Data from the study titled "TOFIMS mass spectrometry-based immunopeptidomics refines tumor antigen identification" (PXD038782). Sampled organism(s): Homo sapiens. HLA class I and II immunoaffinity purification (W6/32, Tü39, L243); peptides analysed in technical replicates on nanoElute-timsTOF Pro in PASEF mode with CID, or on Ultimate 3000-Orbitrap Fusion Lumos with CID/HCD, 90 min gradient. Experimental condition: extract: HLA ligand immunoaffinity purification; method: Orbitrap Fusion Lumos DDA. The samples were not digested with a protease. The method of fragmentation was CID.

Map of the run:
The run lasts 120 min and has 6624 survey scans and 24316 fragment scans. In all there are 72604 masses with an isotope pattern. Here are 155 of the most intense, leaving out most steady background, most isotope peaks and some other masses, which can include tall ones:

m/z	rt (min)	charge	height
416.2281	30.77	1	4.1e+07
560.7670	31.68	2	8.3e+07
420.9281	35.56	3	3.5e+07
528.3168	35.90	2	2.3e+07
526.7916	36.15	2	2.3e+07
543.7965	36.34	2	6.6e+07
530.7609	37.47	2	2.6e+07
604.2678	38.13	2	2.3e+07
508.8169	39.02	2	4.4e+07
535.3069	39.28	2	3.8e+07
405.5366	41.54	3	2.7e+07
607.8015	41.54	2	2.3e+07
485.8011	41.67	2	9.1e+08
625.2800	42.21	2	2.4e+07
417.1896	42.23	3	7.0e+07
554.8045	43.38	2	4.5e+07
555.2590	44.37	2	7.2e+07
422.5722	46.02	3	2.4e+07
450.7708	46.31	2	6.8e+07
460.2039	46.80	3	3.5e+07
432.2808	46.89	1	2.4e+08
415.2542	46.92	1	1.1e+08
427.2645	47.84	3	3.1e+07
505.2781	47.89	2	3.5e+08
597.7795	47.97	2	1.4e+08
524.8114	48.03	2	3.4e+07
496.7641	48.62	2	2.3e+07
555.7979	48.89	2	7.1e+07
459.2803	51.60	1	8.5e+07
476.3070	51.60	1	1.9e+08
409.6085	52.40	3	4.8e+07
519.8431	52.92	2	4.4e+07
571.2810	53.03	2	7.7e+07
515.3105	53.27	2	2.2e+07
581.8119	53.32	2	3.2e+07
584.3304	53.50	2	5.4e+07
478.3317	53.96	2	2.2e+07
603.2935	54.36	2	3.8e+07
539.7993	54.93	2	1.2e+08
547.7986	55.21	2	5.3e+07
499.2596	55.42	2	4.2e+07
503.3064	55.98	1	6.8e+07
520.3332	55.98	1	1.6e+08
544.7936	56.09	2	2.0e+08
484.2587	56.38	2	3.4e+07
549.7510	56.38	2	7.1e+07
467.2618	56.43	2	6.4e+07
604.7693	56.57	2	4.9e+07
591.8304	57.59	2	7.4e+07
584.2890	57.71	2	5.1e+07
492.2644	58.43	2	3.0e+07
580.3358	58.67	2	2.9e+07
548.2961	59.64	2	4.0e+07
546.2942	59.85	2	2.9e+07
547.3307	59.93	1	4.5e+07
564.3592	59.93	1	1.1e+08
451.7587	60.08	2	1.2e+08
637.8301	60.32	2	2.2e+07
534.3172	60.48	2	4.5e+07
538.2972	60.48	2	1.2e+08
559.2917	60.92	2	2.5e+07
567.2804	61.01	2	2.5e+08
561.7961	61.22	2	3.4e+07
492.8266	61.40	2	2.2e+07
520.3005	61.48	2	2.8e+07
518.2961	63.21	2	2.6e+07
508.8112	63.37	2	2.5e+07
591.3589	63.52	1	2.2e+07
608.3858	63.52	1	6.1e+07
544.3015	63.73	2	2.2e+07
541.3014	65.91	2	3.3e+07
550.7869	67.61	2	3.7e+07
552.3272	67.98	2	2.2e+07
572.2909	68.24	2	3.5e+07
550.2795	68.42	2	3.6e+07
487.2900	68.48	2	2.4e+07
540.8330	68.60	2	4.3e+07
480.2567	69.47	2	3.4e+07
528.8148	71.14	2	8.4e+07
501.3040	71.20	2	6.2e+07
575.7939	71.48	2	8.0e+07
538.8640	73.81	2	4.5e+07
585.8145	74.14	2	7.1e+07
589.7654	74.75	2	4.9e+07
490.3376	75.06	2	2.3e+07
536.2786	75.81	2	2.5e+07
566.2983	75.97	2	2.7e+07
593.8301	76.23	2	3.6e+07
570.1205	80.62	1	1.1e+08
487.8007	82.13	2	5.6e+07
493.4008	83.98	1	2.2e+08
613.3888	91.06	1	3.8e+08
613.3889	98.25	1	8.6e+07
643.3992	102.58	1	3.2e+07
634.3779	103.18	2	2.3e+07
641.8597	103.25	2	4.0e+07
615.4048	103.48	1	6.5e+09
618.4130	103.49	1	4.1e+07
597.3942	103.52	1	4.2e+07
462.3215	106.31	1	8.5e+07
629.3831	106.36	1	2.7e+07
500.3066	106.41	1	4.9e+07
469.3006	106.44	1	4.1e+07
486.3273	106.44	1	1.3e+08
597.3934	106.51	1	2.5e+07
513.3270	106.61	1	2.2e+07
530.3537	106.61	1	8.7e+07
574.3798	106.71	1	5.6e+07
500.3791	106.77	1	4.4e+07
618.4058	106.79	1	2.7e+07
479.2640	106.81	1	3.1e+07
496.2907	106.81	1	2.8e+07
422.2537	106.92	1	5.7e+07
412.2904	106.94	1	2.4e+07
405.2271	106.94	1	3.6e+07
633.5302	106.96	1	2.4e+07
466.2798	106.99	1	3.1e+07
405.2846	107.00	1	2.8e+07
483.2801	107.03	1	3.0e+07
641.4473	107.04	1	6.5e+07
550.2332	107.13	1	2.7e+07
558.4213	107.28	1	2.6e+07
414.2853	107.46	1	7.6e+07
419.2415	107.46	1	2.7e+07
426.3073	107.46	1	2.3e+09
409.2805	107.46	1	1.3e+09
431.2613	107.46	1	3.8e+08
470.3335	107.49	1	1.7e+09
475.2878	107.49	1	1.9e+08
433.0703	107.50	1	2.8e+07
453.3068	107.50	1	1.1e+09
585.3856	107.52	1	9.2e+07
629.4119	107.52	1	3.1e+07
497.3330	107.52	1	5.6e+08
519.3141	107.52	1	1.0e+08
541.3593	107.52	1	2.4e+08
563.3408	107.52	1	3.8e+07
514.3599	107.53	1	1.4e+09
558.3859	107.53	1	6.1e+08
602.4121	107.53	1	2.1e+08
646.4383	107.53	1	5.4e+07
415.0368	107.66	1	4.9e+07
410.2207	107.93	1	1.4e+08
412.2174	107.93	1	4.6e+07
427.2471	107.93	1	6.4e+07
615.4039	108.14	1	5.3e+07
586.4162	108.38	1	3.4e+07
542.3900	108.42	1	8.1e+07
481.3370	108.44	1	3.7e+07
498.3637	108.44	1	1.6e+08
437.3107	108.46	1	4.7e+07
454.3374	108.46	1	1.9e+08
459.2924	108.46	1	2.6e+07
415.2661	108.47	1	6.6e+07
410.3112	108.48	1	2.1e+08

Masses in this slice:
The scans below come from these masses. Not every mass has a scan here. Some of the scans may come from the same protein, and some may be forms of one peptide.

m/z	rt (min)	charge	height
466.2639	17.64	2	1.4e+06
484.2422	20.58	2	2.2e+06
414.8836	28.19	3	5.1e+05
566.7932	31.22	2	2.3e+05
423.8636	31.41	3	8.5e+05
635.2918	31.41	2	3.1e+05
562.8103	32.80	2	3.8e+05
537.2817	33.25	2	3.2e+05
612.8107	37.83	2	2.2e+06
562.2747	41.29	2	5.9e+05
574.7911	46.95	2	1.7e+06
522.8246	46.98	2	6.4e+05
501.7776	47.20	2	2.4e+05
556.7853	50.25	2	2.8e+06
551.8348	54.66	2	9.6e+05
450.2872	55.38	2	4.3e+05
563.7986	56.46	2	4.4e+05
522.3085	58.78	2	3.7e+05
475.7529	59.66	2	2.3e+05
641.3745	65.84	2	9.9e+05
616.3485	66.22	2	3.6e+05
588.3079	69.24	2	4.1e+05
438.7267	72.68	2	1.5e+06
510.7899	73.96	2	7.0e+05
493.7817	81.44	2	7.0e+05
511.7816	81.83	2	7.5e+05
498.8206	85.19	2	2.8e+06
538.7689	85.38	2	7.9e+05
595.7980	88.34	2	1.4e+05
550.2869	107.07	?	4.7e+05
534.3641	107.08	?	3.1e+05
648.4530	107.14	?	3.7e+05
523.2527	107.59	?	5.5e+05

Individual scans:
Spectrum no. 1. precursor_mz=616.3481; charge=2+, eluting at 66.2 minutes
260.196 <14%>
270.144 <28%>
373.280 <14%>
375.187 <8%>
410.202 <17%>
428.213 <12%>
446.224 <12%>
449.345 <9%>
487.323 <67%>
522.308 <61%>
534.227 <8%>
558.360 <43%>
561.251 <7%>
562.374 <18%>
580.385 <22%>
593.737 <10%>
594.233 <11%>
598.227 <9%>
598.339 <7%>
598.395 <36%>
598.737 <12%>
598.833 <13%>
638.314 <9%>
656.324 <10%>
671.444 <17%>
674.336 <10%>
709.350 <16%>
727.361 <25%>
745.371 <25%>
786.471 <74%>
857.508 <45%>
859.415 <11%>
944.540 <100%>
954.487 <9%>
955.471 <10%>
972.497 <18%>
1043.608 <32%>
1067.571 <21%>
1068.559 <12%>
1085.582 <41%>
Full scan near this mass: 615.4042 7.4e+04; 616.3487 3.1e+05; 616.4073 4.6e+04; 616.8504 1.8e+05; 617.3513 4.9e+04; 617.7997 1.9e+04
Best match: STVSADLANLLK (confident, 99%)
Fragment matches: 260.196 y2 | 373.280 y3 | 487.323 y4 | 558.360 y5 | 671.444 y6 | 786.471 y7 | 857.508 y8 | 944.540 y9 | 1043.608 y10 | 522.308 y10^2 | 375.187 b4 | 446.224 b5 | 561.251 b6 | 674.336 b7 | 745.371 b8 | 859.415 b9 | 972.497 b10 | 1085.582 b11 | 270.144 b3-H2O | 428.213 b5-H2O | 656.324 b7-H2O | 727.361 b8-H2O | 954.487 b10-H2O | 955.471 b10-NH3 | 1067.571 b11-H2O | 1068.559 b11-NH3

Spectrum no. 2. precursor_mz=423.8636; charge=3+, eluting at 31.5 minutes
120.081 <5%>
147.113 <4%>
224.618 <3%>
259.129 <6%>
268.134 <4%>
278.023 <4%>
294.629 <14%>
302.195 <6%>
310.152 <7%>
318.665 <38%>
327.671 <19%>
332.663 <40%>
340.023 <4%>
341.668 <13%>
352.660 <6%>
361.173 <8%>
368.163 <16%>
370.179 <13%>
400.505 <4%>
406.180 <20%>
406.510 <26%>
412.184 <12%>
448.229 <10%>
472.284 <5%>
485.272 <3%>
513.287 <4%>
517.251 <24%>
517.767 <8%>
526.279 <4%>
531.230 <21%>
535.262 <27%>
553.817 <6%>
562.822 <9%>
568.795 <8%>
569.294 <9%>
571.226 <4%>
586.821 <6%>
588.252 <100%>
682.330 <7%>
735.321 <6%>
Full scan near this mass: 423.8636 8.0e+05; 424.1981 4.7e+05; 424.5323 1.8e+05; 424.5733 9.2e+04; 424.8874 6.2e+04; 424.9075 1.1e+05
Best match: RYQSFGNNHF (probable, 90%)
Fragment matches: 531.230 y4 | 588.252 y5 | 294.629 y5^2 | 735.321 y6 | 368.163 y6^2 | 448.229 b3 | 224.618 b3^2 | 535.262 b4 | 268.134 b4^2 | 682.330 b5 | 341.668 b5^2 | 370.179 b6^2 | 571.226 y5-NH3 | 517.251 b4-H2O | 259.129 b4-H2O^2 | 332.663 b5-H2O^2 | 361.173 b6-H2O^2 | 120.081 imm F

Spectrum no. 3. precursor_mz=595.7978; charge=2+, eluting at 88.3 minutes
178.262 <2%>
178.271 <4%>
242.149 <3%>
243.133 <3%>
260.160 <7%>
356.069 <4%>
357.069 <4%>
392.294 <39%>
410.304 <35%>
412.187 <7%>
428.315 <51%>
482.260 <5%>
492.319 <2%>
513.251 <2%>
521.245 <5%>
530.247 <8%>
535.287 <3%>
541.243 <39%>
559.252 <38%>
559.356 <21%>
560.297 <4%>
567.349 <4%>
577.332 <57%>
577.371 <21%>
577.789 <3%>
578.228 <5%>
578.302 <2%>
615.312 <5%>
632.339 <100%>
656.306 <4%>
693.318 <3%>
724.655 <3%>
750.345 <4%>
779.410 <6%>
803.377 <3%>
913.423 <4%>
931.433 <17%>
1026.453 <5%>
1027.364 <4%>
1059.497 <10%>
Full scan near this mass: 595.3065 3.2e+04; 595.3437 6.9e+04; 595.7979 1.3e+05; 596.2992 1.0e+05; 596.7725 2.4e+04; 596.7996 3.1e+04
Best match: FYTFPFQQL (confident, 99%)
Fragment matches: 260.160 y2 | 535.287 y4 | 632.339 y5 | 779.410 y6 | 412.187 b3 | 559.252 b4 | 656.306 b5 | 803.377 b6 | 931.433 b7 | 1059.497 b8 | 242.149 y2-H2O | 243.133 y2-NH3 | 615.312 y5-NH3 | 541.243 b4-H2O | 913.423 b7-H2O

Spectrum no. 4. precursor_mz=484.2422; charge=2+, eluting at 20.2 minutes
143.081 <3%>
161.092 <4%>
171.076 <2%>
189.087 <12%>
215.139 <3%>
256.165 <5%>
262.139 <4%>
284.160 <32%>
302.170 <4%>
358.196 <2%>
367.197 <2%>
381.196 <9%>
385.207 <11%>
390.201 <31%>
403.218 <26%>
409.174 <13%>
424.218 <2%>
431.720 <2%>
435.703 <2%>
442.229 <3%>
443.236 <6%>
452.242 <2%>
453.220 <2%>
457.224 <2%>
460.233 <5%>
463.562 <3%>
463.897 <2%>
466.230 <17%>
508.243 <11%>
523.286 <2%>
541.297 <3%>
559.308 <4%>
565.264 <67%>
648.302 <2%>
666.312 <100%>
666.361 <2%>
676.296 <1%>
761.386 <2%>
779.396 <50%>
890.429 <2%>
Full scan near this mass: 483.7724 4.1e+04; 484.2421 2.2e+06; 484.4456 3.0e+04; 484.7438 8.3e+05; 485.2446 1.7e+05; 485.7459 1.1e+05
Best match: STITGVM(ox)DK (confident, 99%)
Fragment matches: 262.139 y2 | 409.174 y3 | 508.243 y4 | 565.264 y5 | 666.312 y6 | 779.396 y7 | 390.201 y7^2 | 189.087 b2 | 302.170 b3 | 403.218 b4 | 559.308 b6 | 648.302 y6-H2O | 761.386 y7-H2O | 381.196 y7-H2O^2 | 431.720 y8-H2O^2 | 171.076 b2-H2O | 284.160 b3-H2O | 385.207 b4-H2O | 442.229 b5-H2O | 541.297 b6-H2O | 161.092 a2 | 452.242 parent-CH4SO^2 | 215.139 int. TI

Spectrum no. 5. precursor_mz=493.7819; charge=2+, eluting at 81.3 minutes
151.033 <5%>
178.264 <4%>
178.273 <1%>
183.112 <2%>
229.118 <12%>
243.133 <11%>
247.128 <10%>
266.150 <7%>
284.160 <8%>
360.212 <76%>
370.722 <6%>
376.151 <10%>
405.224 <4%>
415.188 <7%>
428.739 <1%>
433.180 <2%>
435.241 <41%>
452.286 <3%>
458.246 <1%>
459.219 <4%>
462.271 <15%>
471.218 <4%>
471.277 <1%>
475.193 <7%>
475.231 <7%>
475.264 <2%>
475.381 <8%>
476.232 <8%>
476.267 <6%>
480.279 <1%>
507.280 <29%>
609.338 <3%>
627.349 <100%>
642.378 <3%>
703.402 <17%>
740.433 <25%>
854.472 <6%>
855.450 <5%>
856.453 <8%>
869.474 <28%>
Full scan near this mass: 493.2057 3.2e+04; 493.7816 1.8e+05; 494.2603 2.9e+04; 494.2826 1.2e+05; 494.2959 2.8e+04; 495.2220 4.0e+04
Best match: PSVPVFLEV (confident, 99%)
Fragment matches: 247.128 y2 | 360.212 y3 | 507.280 y4 | 703.402 y6 | 284.160 b3 | 480.279 b5 | 627.349 b6 | 740.433 b7 | 869.474 b8 | 229.118 y2-H2O | 266.150 b3-H2O | 462.271 b5-H2O | 609.338 b6-H2O | 452.286 a5 | 243.133 int. LE

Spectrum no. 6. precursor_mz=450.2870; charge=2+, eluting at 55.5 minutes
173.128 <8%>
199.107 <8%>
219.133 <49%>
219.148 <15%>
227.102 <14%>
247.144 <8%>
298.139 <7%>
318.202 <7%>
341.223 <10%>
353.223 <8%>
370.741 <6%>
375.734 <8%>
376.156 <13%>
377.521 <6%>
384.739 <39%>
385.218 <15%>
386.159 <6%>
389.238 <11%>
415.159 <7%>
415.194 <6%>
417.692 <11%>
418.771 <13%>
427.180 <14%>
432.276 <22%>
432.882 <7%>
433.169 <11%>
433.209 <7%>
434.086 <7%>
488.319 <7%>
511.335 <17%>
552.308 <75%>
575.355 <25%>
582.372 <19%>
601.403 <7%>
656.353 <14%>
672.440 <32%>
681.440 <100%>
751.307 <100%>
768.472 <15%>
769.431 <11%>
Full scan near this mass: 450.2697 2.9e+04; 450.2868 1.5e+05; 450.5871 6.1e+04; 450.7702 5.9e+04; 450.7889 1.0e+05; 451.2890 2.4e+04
Best match: RIAGLAVSL (probable, 95%)
Fragment matches: 219.133 y2 | 318.202 y3 | 389.238 y4 | 511.335 b5 | 582.372 b6 | 681.440 b7 | 768.472 b8 | 384.739 b8^2 | 375.734 b8-H2O^2

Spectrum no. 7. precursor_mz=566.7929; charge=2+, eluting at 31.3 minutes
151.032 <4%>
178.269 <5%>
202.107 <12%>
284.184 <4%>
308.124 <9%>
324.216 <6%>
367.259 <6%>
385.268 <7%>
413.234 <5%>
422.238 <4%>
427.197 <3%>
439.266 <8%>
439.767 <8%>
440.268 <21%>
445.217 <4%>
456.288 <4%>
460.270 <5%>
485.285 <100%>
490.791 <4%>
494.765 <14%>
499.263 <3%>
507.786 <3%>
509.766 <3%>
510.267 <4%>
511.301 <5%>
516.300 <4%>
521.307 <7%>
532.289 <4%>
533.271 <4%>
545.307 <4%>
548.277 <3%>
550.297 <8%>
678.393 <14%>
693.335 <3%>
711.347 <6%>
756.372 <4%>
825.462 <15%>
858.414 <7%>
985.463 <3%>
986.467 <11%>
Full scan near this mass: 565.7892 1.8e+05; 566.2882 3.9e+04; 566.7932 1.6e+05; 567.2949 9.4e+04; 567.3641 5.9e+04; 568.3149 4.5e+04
Best match: SGYFKQFQK (confident, 99%)
Fragment matches: 422.238 y3 | 550.297 y4 | 678.393 y5 | 825.462 y6 | 413.234 y6^2 | 494.765 y7^2 | 308.124 b3 | 711.347 b6 | 858.414 b7 | 986.467 b8 | 532.289 y4-H2O | 533.271 y4-NH3 | 693.335 b6-H2O

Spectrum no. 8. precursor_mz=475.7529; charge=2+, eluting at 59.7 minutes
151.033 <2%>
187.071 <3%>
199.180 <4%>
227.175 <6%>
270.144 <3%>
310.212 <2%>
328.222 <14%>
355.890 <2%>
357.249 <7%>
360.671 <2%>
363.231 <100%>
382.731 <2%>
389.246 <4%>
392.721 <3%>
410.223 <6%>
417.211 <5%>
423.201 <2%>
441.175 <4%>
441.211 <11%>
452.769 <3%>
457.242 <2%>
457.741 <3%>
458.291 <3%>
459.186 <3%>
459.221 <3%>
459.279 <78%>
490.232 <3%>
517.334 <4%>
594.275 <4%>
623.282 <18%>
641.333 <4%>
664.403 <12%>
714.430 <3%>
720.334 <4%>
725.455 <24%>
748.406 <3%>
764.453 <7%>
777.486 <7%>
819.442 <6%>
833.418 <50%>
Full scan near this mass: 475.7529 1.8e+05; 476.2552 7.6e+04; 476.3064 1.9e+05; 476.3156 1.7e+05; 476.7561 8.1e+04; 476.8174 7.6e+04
Best match: YPYQAPLV (probable, 90%)
Fragment matches: 328.222 y3 | 623.282 b5 | 720.334 b6 | 833.418 b7
Likely also present: VPLPPPM(ox)AI (2+, m/z 475.77): 310.212 b3 | 641.333 y6 | 748.406 b7 | 819.442 b8

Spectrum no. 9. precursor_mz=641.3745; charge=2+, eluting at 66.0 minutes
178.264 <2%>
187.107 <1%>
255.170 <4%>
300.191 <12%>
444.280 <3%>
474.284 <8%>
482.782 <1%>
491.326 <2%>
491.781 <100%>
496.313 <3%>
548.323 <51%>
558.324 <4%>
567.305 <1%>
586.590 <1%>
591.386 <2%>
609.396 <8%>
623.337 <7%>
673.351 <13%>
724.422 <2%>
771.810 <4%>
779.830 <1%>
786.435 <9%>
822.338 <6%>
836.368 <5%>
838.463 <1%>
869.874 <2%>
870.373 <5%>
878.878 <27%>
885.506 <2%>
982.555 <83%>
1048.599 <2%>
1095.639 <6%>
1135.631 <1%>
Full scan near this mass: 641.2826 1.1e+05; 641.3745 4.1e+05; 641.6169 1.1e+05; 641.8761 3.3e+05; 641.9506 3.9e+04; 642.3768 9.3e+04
Best match: SVLPVLDNPLSK (confident, 99%)
Fragment matches: 444.280 y4 | 558.324 y5 | 673.351 y6 | 786.435 y7 | 885.506 y8 | 982.555 y9 | 491.781 y9^2 | 1095.639 y10 | 548.323 y10^2 | 187.107 b2 | 300.191 b3 | 496.313 b5 | 609.396 b6 | 724.422 b7 | 838.463 b8 | 1048.599 b10 | 1135.631 b11 | 591.386 b6-H2O

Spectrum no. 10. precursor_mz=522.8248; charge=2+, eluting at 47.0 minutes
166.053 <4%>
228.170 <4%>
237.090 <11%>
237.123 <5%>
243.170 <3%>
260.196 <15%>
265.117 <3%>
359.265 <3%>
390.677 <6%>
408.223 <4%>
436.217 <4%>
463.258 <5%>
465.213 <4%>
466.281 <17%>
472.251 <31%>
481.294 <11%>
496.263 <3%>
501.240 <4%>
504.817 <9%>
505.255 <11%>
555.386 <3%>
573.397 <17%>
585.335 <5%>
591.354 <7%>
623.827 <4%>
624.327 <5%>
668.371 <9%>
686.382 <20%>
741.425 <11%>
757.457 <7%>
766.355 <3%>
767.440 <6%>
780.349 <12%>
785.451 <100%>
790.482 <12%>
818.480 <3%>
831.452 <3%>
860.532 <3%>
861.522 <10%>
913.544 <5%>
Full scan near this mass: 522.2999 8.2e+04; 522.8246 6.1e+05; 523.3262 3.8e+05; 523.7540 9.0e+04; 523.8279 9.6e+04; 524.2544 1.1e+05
Best match: RSIDLTVKL (confident, 99%)
Fragment matches: 260.196 y2 | 359.265 y3 | 573.397 y5 | 472.251 b4 | 585.335 b5 | 686.382 b6 | 785.451 b7 | 913.544 b8 | 243.170 y2-NH3 | 555.386 y5-H2O | 668.371 b6-H2O | 767.440 b7-H2O | 757.457 a7 | 228.170 int. VK

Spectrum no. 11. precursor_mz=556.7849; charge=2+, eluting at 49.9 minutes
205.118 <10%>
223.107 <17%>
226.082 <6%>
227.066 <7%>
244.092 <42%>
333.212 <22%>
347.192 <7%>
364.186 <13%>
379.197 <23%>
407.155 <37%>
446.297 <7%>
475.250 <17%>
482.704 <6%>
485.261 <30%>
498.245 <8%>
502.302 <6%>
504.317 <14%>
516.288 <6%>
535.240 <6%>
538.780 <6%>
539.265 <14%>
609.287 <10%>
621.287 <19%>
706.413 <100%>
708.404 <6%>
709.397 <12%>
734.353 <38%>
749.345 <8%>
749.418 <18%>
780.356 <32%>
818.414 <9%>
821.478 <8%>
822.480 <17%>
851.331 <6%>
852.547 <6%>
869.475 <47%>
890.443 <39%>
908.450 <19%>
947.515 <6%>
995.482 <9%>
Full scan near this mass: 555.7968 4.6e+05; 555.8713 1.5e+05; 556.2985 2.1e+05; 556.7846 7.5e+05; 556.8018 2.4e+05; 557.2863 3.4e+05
Best match: DQYPYLKSV (confident, 99%)
Fragment matches: 205.118 y2 | 333.212 y3 | 446.297 y4 | 706.413 y6 | 869.475 y7 | 244.092 b2 | 407.155 b3 | 780.356 b6 | 908.450 b7 | 995.482 b8 | 498.245 b8^2 | 226.082 b2-H2O | 227.066 b2-NH3 | 890.443 b7-H2O | 502.302 int. PYLK
Likely also present: KYIVSGTPTF (2+, m/z 556.80): 364.186 y3 | 504.317 b4 | 609.287 y6 | 749.418 b7 | 947.515 b9

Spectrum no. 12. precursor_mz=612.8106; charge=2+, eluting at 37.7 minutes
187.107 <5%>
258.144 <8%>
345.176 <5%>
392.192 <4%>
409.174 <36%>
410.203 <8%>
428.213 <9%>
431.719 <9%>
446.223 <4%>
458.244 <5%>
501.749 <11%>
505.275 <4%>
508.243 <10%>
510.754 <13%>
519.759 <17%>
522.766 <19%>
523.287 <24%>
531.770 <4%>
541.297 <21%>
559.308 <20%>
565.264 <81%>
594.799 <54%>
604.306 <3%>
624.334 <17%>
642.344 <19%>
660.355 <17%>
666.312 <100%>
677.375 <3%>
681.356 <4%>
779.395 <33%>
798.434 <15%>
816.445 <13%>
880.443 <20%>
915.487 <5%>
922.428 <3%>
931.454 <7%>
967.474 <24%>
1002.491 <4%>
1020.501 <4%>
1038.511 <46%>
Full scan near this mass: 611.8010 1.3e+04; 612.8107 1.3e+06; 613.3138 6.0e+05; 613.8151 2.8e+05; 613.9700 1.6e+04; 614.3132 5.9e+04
Against scan 4, the neutral mass is about 257.14 Da heavier. Recurring here: that scan's y3, y4, y5, y6 and y7. Moved by the same mass: that scan's b2 to 446.223 (b5 here), b3 to 559.308 (b6 here), b4 to 660.355 (b7 here), b6 to 816.445 (b9 here).
Best match: SVASTITGVM(ox)DK (confident, 99%)
Fragment matches: 409.174 y3 | 508.243 y4 | 565.264 y5 | 666.312 y6 | 779.395 y7 | 880.443 y8 | 967.474 y9 | 1038.511 y10 | 519.759 y10^2 | 187.107 b2 | 258.144 b3 | 345.176 b4 | 446.223 b5 | 559.308 b6 | 660.355 b7 | 816.445 b9 | 431.719 y8-H2O^2 | 1020.501 y10-H2O | 510.754 y10-H2O^2 | 428.213 b5-H2O | 541.297 b6-H2O | 642.344 b7-H2O | 798.434 b9-H2O

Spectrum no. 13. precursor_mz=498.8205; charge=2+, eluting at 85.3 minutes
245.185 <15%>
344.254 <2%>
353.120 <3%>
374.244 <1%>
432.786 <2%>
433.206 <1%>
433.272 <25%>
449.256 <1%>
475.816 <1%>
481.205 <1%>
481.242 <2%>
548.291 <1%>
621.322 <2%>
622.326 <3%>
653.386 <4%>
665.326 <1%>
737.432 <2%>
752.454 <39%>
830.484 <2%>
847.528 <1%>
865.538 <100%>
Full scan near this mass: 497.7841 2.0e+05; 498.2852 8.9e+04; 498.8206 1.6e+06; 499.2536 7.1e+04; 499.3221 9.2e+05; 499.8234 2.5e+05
Best match: VPLETIVII (probable, 90%); alternatively PILLTDVLI (unlikely, 5%)
Fragment matches under the best match: 245.185 y2 | 344.254 y3 | 653.386 b6 | 752.454 b7 | 865.538 b8 | 847.528 b8-H2O

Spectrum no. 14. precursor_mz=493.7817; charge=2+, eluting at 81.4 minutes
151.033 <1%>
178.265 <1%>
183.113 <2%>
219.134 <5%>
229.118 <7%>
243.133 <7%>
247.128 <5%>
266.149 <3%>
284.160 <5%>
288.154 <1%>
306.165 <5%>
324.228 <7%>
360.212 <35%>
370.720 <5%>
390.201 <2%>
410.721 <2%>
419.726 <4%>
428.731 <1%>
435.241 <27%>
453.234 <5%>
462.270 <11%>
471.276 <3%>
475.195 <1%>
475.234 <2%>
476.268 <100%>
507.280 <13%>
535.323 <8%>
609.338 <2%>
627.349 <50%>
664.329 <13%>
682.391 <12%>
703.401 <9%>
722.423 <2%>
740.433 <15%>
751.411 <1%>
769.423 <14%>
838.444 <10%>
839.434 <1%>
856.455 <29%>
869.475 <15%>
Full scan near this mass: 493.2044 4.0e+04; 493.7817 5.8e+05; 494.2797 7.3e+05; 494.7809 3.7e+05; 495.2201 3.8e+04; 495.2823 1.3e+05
The same precursor as scan 5 and at about the same time. The peaks in common include scan 5's b3, b6, b7, b8, y2, y3, y4 and y6.
Best match: PSVPVFLEV (confident, 99%)
Fragment matches: 247.128 y2 | 360.212 y3 | 507.280 y4 | 703.401 y6 | 284.160 b3 | 627.349 b6 | 740.433 b7 | 869.475 b8 | 229.118 y2-H2O | 266.149 b3-H2O | 462.270 b5-H2O | 609.338 b6-H2O | 722.423 b7-H2O | 390.201 int. FLE
Likely also present: LPLPNFSSL (2+, m/z 494.28): 219.134 y2 | 306.165 y3 | 324.228 b3 | 453.234 y4 | 535.323 b5 | 664.329 y6 | 682.391 b6 | 769.423 b7 | 856.455 b8

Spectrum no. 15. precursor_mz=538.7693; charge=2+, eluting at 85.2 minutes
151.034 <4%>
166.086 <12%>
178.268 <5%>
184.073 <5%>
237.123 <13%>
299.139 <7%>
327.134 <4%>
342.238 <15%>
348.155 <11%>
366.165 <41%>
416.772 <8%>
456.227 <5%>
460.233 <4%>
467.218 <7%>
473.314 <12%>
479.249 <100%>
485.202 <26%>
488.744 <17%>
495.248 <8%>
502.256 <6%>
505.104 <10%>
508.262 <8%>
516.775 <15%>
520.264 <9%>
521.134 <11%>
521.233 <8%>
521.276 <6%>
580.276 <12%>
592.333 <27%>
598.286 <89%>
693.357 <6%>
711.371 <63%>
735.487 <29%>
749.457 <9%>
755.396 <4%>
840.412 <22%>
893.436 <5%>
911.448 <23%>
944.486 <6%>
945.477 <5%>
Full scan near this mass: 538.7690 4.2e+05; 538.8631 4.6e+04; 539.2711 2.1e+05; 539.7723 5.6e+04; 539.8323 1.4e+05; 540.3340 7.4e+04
Best match: SYAYILEAF (confident, 99%)
Fragment matches: 166.086 y1 | 237.123 y2 | 366.165 y3 | 479.249 y4 | 592.333 y5 | 755.396 y6 | 485.202 b4 | 598.286 b5 | 711.371 b6 | 840.412 b7 | 911.448 b8 | 348.155 y3-H2O | 580.276 b5-H2O | 693.357 b6-H2O | 893.436 b8-H2O

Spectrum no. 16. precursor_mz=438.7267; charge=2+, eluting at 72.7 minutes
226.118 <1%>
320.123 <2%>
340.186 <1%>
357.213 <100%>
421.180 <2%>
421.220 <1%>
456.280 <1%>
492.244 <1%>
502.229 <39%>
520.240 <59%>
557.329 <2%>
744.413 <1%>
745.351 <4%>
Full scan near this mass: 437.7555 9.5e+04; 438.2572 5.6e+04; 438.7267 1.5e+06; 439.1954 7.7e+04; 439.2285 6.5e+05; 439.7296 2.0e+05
Best match: DGFTVPQI (confident, 99%)
Fragment matches: 357.213 y3 | 456.280 y4 | 557.329 y5 | 320.123 b3 | 520.240 b5 | 745.351 b7 | 340.186 y3-NH3 | 502.229 b5-H2O | 492.244 a5 | 226.118 int. PQ

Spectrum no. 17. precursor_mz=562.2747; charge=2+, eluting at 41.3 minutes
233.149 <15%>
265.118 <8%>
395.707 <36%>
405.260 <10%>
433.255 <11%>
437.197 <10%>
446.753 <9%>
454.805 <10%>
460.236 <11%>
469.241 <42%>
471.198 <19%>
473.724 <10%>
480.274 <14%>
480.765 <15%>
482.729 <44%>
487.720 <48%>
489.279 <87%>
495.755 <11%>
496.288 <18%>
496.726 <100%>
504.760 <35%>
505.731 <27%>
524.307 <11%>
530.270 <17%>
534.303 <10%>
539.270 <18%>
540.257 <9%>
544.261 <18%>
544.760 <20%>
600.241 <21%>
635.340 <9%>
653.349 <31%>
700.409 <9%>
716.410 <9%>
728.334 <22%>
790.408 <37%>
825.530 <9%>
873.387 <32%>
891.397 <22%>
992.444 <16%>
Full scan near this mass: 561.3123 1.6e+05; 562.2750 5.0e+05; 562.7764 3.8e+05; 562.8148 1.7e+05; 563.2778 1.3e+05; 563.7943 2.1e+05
Best match: DAFHEKYTI (confident, 99%)
Fragment matches: 233.149 y2 | 524.307 y4 | 653.349 y5 | 790.408 y6 | 395.707 y6^2 | 469.241 y7^2 | 504.760 y8^2 | 471.198 b4 | 600.241 b5 | 728.334 b6 | 891.397 b7 | 992.444 b8 | 496.726 b8^2 | 635.340 y5-H2O | 460.236 y7-H2O^2 | 495.755 y8-H2O^2 | 873.387 b7-H2O | 437.197 b7-H2O^2 | 487.720 b8-H2O^2 | 265.118 int. YT

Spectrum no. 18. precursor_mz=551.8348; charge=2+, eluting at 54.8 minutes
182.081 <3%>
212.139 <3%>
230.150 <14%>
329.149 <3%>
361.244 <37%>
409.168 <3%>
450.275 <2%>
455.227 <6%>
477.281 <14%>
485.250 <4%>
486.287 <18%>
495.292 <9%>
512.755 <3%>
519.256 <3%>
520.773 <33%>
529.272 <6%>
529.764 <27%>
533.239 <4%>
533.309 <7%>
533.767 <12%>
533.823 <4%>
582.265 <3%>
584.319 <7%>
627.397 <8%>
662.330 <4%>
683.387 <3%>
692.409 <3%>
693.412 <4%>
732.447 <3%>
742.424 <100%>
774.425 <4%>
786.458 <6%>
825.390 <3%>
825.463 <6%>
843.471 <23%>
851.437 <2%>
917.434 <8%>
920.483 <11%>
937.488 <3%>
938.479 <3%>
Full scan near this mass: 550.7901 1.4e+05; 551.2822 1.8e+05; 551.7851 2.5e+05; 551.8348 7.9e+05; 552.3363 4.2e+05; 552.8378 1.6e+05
Best match: FPRLLDTKL (confident, 99%)
Fragment matches: 361.244 y3 | 627.397 b5 | 742.424 b6 | 843.471 b7 | 486.287 b8^2 | 825.463 b7-H2O | 477.281 b8-H2O^2 | 212.139 int. TK-H2O | 230.150 int. TK

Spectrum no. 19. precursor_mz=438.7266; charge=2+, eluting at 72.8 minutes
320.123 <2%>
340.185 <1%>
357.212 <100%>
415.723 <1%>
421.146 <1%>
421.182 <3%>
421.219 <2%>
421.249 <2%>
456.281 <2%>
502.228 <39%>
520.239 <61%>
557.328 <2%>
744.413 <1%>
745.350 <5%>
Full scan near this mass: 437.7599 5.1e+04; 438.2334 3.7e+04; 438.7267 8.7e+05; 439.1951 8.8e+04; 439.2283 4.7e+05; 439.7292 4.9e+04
The same precursor as scan 16 and at about the same time. Recurring here: scan 16's b3, b5, b7, y3, y4 and y5.
Best match: DGFTVPQI (confident, 99%)
Fragment matches: 357.212 y3 | 456.281 y4 | 557.328 y5 | 320.123 b3 | 520.239 b5 | 745.350 b7 | 340.185 y3-NH3 | 502.228 b5-H2O

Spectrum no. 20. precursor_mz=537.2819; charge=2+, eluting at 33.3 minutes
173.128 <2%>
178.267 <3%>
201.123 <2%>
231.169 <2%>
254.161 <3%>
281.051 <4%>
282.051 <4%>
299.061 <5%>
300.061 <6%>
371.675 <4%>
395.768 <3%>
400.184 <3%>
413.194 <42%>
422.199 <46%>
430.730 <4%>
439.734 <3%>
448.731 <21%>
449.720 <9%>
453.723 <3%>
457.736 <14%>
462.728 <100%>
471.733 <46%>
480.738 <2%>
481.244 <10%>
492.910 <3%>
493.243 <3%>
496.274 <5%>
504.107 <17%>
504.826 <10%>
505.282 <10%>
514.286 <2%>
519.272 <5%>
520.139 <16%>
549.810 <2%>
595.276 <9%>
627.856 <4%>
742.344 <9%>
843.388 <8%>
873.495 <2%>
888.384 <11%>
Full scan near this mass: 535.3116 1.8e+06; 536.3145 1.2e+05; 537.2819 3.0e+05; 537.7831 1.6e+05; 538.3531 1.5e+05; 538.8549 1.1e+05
Best match: RPM(ox)GHFTVL (confident, 99%)
Fragment matches: 231.169 y2 | 254.161 b2 | 595.276 b5 | 742.344 b6 | 371.675 b6^2 | 843.388 b7 | 422.199 b7^2 | 471.733 b8^2 | 413.194 b7-H2O^2 | 462.728 b8-H2O^2 | 505.282 parent-CH4SO^2 | 173.128 int. TV-CO | 201.123 int. TV

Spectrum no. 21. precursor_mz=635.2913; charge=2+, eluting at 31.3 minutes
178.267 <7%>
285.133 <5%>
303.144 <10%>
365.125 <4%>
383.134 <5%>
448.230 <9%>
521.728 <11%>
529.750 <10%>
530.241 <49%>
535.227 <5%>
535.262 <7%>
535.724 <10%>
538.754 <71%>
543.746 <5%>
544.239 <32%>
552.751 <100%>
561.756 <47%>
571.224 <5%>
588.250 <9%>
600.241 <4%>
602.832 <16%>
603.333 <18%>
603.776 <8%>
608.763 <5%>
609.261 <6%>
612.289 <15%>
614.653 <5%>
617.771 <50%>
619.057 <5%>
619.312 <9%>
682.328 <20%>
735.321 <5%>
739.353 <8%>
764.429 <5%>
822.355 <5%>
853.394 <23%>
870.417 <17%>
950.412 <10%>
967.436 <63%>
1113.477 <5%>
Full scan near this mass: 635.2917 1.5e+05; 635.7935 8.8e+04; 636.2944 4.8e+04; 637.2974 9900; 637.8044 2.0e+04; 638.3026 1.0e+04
The same neutral mass as scan 2, at another charge and at about the same time. Shared peaks include that scan's b3, b4, b5, y5 and y6.
Best match: RYQSFGNNHF (confident, 99%)
Fragment matches: 303.144 y2 | 588.250 y5 | 735.321 y6 | 822.355 y7 | 950.412 y8 | 1113.477 y9 | 448.230 b3 | 535.262 b4 | 682.328 b5 | 739.353 b6 | 853.394 b7 | 967.436 b8 | 552.751 b9^2 | 285.133 y2-H2O | 571.224 y5-NH3 | 543.746 b9-H2O^2 | 544.239 b9-NH3^2

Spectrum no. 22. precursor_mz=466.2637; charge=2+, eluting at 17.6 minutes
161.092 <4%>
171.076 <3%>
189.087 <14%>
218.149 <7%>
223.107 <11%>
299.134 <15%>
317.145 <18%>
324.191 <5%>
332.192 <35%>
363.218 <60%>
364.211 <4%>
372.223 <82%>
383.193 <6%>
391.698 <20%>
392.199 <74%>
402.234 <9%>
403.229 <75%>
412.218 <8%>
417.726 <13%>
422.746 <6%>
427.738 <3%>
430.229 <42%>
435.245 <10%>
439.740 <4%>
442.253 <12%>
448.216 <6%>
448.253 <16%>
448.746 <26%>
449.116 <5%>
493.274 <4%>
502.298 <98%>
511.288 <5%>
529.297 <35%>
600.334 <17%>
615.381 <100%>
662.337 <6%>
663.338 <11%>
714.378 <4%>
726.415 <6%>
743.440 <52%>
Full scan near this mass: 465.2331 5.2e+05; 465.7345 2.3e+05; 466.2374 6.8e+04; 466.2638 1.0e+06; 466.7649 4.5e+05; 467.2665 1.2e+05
Best match: STQIVANAK (confident, 99%)
Fragment matches: 218.149 y2 | 332.192 y3 | 403.229 y4 | 502.298 y5 | 615.381 y6 | 743.440 y7 | 372.223 y7^2 | 422.746 y8^2 | 189.087 b2 | 317.145 b3 | 430.229 b4 | 529.297 b5 | 600.334 b6 | 714.378 b7 | 726.415 y7-NH3 | 171.076 b2-H2O | 299.134 b3-H2O | 412.218 b4-H2O | 511.288 b5-H2O | 161.092 a2 | 402.234 a4

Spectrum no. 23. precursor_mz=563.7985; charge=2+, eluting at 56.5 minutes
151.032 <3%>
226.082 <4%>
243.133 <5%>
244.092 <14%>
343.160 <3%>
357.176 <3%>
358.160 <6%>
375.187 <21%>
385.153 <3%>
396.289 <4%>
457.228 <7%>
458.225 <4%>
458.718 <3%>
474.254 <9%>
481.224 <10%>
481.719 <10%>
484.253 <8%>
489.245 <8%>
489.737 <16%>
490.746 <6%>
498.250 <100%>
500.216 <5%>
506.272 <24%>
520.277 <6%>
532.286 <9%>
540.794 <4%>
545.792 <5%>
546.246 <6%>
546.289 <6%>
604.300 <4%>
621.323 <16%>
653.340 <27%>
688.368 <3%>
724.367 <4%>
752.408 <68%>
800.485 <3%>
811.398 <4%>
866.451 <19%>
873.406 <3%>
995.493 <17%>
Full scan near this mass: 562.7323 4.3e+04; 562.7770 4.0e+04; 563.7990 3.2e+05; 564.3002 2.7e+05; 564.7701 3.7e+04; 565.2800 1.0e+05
Best match: RYSVFVNEL (confident, 99%)
Fragment matches: 375.187 y3 | 474.254 y4 | 621.323 y5 | 506.272 b4 | 653.340 b5 | 752.408 b6 | 866.451 b7 | 995.493 b8 | 498.250 b8^2 | 243.133 y2-H2O | 357.176 y3-H2O | 358.160 y3-NH3 | 457.228 y4-NH3 | 604.300 y5-NH3 | 489.245 b4-NH3 | 489.737 b8-NH3^2 | 226.082 int. NE-H2O | 244.092 int. NE | 343.160 int. VNE

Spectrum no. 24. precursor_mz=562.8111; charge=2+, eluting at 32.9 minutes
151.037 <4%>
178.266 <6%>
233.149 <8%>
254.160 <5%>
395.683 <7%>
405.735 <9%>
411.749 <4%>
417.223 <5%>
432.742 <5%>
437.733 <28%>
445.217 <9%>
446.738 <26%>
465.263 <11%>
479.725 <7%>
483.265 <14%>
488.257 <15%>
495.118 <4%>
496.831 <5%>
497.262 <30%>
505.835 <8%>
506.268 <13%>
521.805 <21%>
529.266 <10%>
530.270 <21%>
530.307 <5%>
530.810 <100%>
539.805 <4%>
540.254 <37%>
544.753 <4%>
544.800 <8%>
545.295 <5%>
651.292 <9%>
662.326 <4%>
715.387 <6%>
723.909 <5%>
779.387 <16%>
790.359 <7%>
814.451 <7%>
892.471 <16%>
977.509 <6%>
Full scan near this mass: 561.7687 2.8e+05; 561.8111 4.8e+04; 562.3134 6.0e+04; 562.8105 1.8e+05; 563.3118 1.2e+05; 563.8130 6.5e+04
Best match: RPYSM(ox)KLTI (confident, 99%)
Fragment matches: 233.149 y2 | 254.160 b2 | 417.223 b3 | 651.292 b5 | 779.387 b6 | 892.471 b7 | 446.738 b7^2 | 497.262 b8^2 | 715.387 b6-CH4SO | 437.733 b7-H2O^2 | 488.257 b8-H2O^2 | 530.810 parent-CH4SO^2

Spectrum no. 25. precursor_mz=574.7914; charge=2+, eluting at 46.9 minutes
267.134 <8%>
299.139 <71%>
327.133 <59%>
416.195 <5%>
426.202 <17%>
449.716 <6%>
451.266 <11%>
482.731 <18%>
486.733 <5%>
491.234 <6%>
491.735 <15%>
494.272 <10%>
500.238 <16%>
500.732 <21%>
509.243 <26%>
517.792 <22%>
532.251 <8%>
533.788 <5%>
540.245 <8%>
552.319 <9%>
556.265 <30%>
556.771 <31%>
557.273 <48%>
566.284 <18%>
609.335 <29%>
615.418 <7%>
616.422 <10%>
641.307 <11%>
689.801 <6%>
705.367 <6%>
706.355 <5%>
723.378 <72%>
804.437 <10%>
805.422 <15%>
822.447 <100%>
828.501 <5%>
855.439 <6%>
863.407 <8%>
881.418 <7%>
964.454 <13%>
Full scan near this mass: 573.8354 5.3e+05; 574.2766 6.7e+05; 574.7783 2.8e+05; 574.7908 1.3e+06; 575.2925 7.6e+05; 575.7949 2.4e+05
Best match: YYVNGTYRL (confident, 99%)
Fragment matches: 451.266 y3 | 552.319 y4 | 609.335 y5 | 723.378 y6 | 822.447 y7 | 327.133 b2 | 426.202 b3 | 540.245 b4 | 509.243 b8^2 | 705.367 y6-H2O | 706.355 y6-NH3 | 804.437 y7-H2O | 805.422 y7-NH3 | 500.238 b8-H2O^2 | 500.732 b8-NH3^2 | 299.139 a2
Likely also present: EYTLM(ox)RATF (2+, m/z 574.28): 267.134 y2 | 494.272 y4 | 641.307 y5 | 855.439 y7 | 881.418 b7

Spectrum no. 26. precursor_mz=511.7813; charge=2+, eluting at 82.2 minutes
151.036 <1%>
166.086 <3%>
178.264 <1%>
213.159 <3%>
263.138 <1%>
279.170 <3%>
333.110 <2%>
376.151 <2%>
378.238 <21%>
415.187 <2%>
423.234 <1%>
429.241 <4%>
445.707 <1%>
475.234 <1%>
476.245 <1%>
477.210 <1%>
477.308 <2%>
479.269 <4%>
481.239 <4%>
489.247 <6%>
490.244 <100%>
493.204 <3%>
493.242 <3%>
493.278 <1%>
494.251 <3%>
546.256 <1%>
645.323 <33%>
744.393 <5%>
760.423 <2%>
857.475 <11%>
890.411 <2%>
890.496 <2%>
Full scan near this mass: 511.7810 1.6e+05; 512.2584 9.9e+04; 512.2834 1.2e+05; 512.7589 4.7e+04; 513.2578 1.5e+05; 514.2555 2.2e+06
Best match: VYPADVVLF (confident, 99%)
Fragment matches: 166.086 y1 | 279.170 y2 | 378.238 y3 | 477.308 y4 | 760.423 y7 | 263.138 b2 | 546.256 b5 | 645.323 b6 | 744.393 b7 | 857.475 b8

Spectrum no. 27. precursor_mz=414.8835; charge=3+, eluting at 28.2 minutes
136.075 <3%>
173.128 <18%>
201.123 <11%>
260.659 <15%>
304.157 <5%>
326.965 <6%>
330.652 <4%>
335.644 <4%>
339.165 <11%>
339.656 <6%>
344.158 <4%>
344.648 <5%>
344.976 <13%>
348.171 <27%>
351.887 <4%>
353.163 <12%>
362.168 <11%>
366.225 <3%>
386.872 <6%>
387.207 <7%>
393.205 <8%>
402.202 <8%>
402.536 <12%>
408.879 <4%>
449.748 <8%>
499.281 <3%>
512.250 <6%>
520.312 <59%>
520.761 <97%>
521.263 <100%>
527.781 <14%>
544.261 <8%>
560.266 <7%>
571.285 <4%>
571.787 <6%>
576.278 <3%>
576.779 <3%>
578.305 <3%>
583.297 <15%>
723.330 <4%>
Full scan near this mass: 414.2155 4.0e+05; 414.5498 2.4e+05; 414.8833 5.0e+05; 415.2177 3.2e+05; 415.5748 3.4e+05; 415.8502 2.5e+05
Best match: STKDQYPYLK (probable, 90%)
Fragment matches: 520.312 y4 | 260.659 y4^2 | 527.781 y8^2 | 578.305 y9^2 | 560.266 b5 | 723.330 b6 | 362.168 b6^2 | 353.163 b6-H2O^2 | 408.879 parent-H2O^3 | 136.075 imm Y

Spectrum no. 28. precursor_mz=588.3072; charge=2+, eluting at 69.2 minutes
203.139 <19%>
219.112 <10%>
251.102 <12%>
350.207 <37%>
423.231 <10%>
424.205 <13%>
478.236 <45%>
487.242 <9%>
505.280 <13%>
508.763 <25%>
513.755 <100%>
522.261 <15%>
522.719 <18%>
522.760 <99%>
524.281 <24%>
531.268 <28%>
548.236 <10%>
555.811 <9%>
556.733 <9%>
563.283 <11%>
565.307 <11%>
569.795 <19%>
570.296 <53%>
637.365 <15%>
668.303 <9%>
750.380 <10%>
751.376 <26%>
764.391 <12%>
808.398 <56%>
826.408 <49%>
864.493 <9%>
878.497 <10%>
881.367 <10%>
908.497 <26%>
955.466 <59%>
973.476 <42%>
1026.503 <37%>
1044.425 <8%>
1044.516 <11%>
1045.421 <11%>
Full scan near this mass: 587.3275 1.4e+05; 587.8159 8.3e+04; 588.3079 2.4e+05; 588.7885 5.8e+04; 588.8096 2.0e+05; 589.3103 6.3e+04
Best match: EYTRYLFAL (probable, 90%)
Fragment matches: 203.139 y2 | 350.207 y3 | 826.408 b6 | 973.476 b7 | 487.242 b7^2 | 1044.516 b8 | 522.760 b8^2 | 808.398 b6-H2O | 955.466 b7-H2O | 478.236 b7-H2O^2 | 1026.503 b8-H2O | 513.755 b8-H2O^2 | 219.112 int. FA

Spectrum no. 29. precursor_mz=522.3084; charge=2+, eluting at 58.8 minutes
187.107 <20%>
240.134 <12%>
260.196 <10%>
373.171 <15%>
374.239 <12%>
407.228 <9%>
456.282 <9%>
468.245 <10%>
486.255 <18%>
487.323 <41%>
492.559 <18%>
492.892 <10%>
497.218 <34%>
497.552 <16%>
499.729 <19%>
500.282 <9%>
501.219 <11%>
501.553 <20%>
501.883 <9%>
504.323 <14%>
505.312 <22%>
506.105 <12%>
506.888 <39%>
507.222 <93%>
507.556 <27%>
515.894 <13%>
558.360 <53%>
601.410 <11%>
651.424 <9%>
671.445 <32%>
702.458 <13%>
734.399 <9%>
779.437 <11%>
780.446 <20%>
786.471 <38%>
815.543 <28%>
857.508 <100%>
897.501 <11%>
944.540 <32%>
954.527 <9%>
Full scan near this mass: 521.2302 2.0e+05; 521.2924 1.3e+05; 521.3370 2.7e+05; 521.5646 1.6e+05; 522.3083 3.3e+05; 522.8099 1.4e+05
Compared with scan 1, the neutral mass is about 188.08 Da lighter. The peaks in common include scan 1's y2, y4, y5, y6, y7, y8 and y9. Moved by the same mass: scan 1's b4 to 187.107 (b2 here), b6 to 373.171 (b4 here), b7 to 486.255 (b5 here), b11 to 897.501 (b9 here).
Best match: VSADLANLLK (confident, 99%)
Fragment matches: 260.196 y2 | 487.323 y4 | 558.360 y5 | 671.445 y6 | 786.471 y7 | 857.508 y8 | 944.540 y9 | 187.107 b2 | 373.171 b4 | 486.255 b5 | 897.501 b9 | 240.134 b3-H2O | 468.245 b5-H2O

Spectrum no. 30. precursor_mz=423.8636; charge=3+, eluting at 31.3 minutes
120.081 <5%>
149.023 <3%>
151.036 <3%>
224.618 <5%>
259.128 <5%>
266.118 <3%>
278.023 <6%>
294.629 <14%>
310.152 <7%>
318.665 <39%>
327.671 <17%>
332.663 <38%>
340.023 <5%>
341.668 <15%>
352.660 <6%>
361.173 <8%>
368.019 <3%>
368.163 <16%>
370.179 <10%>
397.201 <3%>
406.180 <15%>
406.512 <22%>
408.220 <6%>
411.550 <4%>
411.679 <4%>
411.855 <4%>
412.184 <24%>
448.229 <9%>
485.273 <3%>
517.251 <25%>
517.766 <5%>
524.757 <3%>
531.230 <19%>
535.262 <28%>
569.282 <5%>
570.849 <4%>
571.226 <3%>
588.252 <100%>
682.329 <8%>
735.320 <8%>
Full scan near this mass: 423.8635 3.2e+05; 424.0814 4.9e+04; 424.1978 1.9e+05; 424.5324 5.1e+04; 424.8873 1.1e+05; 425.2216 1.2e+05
Same precursor as scan 2 and at about the same time. Recurring here: scan 2's b5, b5^2, b6^2, y4, y5, y5^2, y6 and y6^2.
Best match: RYQSFGNNHF (probable, 90%)
Fragment matches: 531.230 y4 | 266.118 y4^2 | 588.252 y5 | 294.629 y5^2 | 735.320 y6 | 368.163 y6^2 | 411.679 y7^2 | 448.229 b3 | 224.618 b3^2 | 535.262 b4 | 682.329 b5 | 341.668 b5^2 | 370.179 b6^2 | 571.226 y5-NH3 | 517.251 b4-H2O | 259.128 b4-H2O^2 | 332.663 b5-H2O^2 | 361.173 b6-H2O^2 | 120.081 imm F

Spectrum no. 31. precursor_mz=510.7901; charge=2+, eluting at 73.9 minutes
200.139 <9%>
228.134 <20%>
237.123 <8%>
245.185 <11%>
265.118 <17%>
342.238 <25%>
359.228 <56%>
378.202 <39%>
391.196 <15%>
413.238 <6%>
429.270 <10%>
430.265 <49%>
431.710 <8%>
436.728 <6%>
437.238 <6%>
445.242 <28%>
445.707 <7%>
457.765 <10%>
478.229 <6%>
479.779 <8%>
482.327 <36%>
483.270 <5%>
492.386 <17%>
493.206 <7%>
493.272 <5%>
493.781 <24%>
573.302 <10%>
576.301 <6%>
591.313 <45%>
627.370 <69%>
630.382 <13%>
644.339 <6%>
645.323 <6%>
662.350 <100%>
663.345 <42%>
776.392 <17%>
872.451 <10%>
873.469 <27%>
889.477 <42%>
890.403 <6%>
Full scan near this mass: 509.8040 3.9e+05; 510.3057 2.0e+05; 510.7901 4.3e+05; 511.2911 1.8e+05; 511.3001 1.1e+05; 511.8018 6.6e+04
Best match: VYQSLANLI (confident, 99%)
Fragment matches: 245.185 y2 | 359.228 y3 | 430.265 y4 | 630.382 y6 | 391.196 b3 | 478.229 b4 | 591.313 b5 | 662.350 b6 | 776.392 b7 | 889.477 b8 | 413.238 y4-NH3 | 573.302 b5-H2O | 644.339 b6-H2O | 645.323 b6-NH3 | 872.451 b8-NH3 | 200.139 int. NL-CO | 228.134 int. NL

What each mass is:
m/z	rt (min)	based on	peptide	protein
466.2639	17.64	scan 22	STQIVANAK	PLIN2
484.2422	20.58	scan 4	STITGVM(ox)DK	PLIN2
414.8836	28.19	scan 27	STKDQYPYLK	PLIN2
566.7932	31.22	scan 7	SGYFKQFQK	PRRC2C
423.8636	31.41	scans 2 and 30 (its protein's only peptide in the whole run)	RYQSFGNNHF	UGT1A6 (rests on one peptide)
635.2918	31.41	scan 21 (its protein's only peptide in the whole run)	RYQSFGNNHF	UGT1A6 (rests on one peptide)
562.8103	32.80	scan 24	RPYSM(ox)KLTI	SEC24D
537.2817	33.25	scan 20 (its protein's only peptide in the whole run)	RPM(ox)GHFTVL	PNMA6A (rests on one peptide)
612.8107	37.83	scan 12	SVASTITGVM(ox)DK	PLIN2
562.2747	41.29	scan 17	DAFHEKYTI	COG2
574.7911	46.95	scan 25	YYVNGTYRL	RNF145
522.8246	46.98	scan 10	RSIDLTVKL	BIRC6
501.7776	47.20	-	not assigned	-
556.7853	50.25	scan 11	DQYPYLKSV	PLIN2
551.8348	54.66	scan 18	FPRLLDTKL	PARN
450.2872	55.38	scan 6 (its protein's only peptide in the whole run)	RIAGLAVSL	NCSTN (rests on one peptide)
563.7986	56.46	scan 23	RYSVFVNEL	COG2
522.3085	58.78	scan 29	VSADLANLLK	CABIN1
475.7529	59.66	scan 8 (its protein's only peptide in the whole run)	YPYQAPLV	DHX57 (rests on one peptide)
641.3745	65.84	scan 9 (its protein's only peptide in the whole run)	SVLPVLDNPLSK	SEC24C (rests on one peptide)
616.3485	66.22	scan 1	STVSADLANLLK	CABIN1
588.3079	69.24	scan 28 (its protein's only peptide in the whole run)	EYTRYLFAL	FARP2 (rests on one peptide)
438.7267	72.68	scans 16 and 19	DGFTVPQI	BIRC6
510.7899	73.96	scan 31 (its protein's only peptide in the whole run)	VYQSLANLI	RAPGEF1 (rests on one peptide)
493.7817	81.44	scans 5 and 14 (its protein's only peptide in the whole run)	PSVPVFLEV	BBS1 (rests on one peptide)
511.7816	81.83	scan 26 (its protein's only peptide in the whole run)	VYPADVVLF	UCK1 (or a close relative) (rests on one peptide)
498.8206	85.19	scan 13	VPLETIVII	RNF145
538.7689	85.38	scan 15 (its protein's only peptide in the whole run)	SYAYILEAF	SLC7A7 (or a close relative) (rests on one peptide)
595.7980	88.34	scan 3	FYTFPFQQL	TDG
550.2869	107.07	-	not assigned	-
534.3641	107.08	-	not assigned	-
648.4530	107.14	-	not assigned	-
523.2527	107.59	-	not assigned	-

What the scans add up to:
- Scans 1 and 29: 2 peptides of Calcineurin-binding protein cabin-1 (CABIN1, Q9Y6J0). These scans cover residues 999-1010 of its 2220 residues.
- Scans 4, 11, 12, 22 and 27: 5 peptides of Perilipin-2 (PLIN2, Q99541). These scans cover residues 35-46, 101-109 and 129-140 of its 437 residues.
- Scans 10, 16 and 19: 2 peptides of Dual E2 ubiquitin-conjugating enzyme/E3 ubiquitin-protein ligase BIRC6 (BIRC6, Q9NR09). These scans cover residues 660-667 and 4000-4008 of its 4857 residues.
- Scans 13 and 25: 2 peptides of RING finger protein 145 (RNF145, Q96MT1). These scans cover residues 163-171 and 452-460 of its 663 residues.
- Scans 17 and 23: 2 peptides of Conserved oligomeric Golgi complex subunit 2 (COG2, Q14746). These scans cover residues 338-346 and 453-461 of its 738 residues.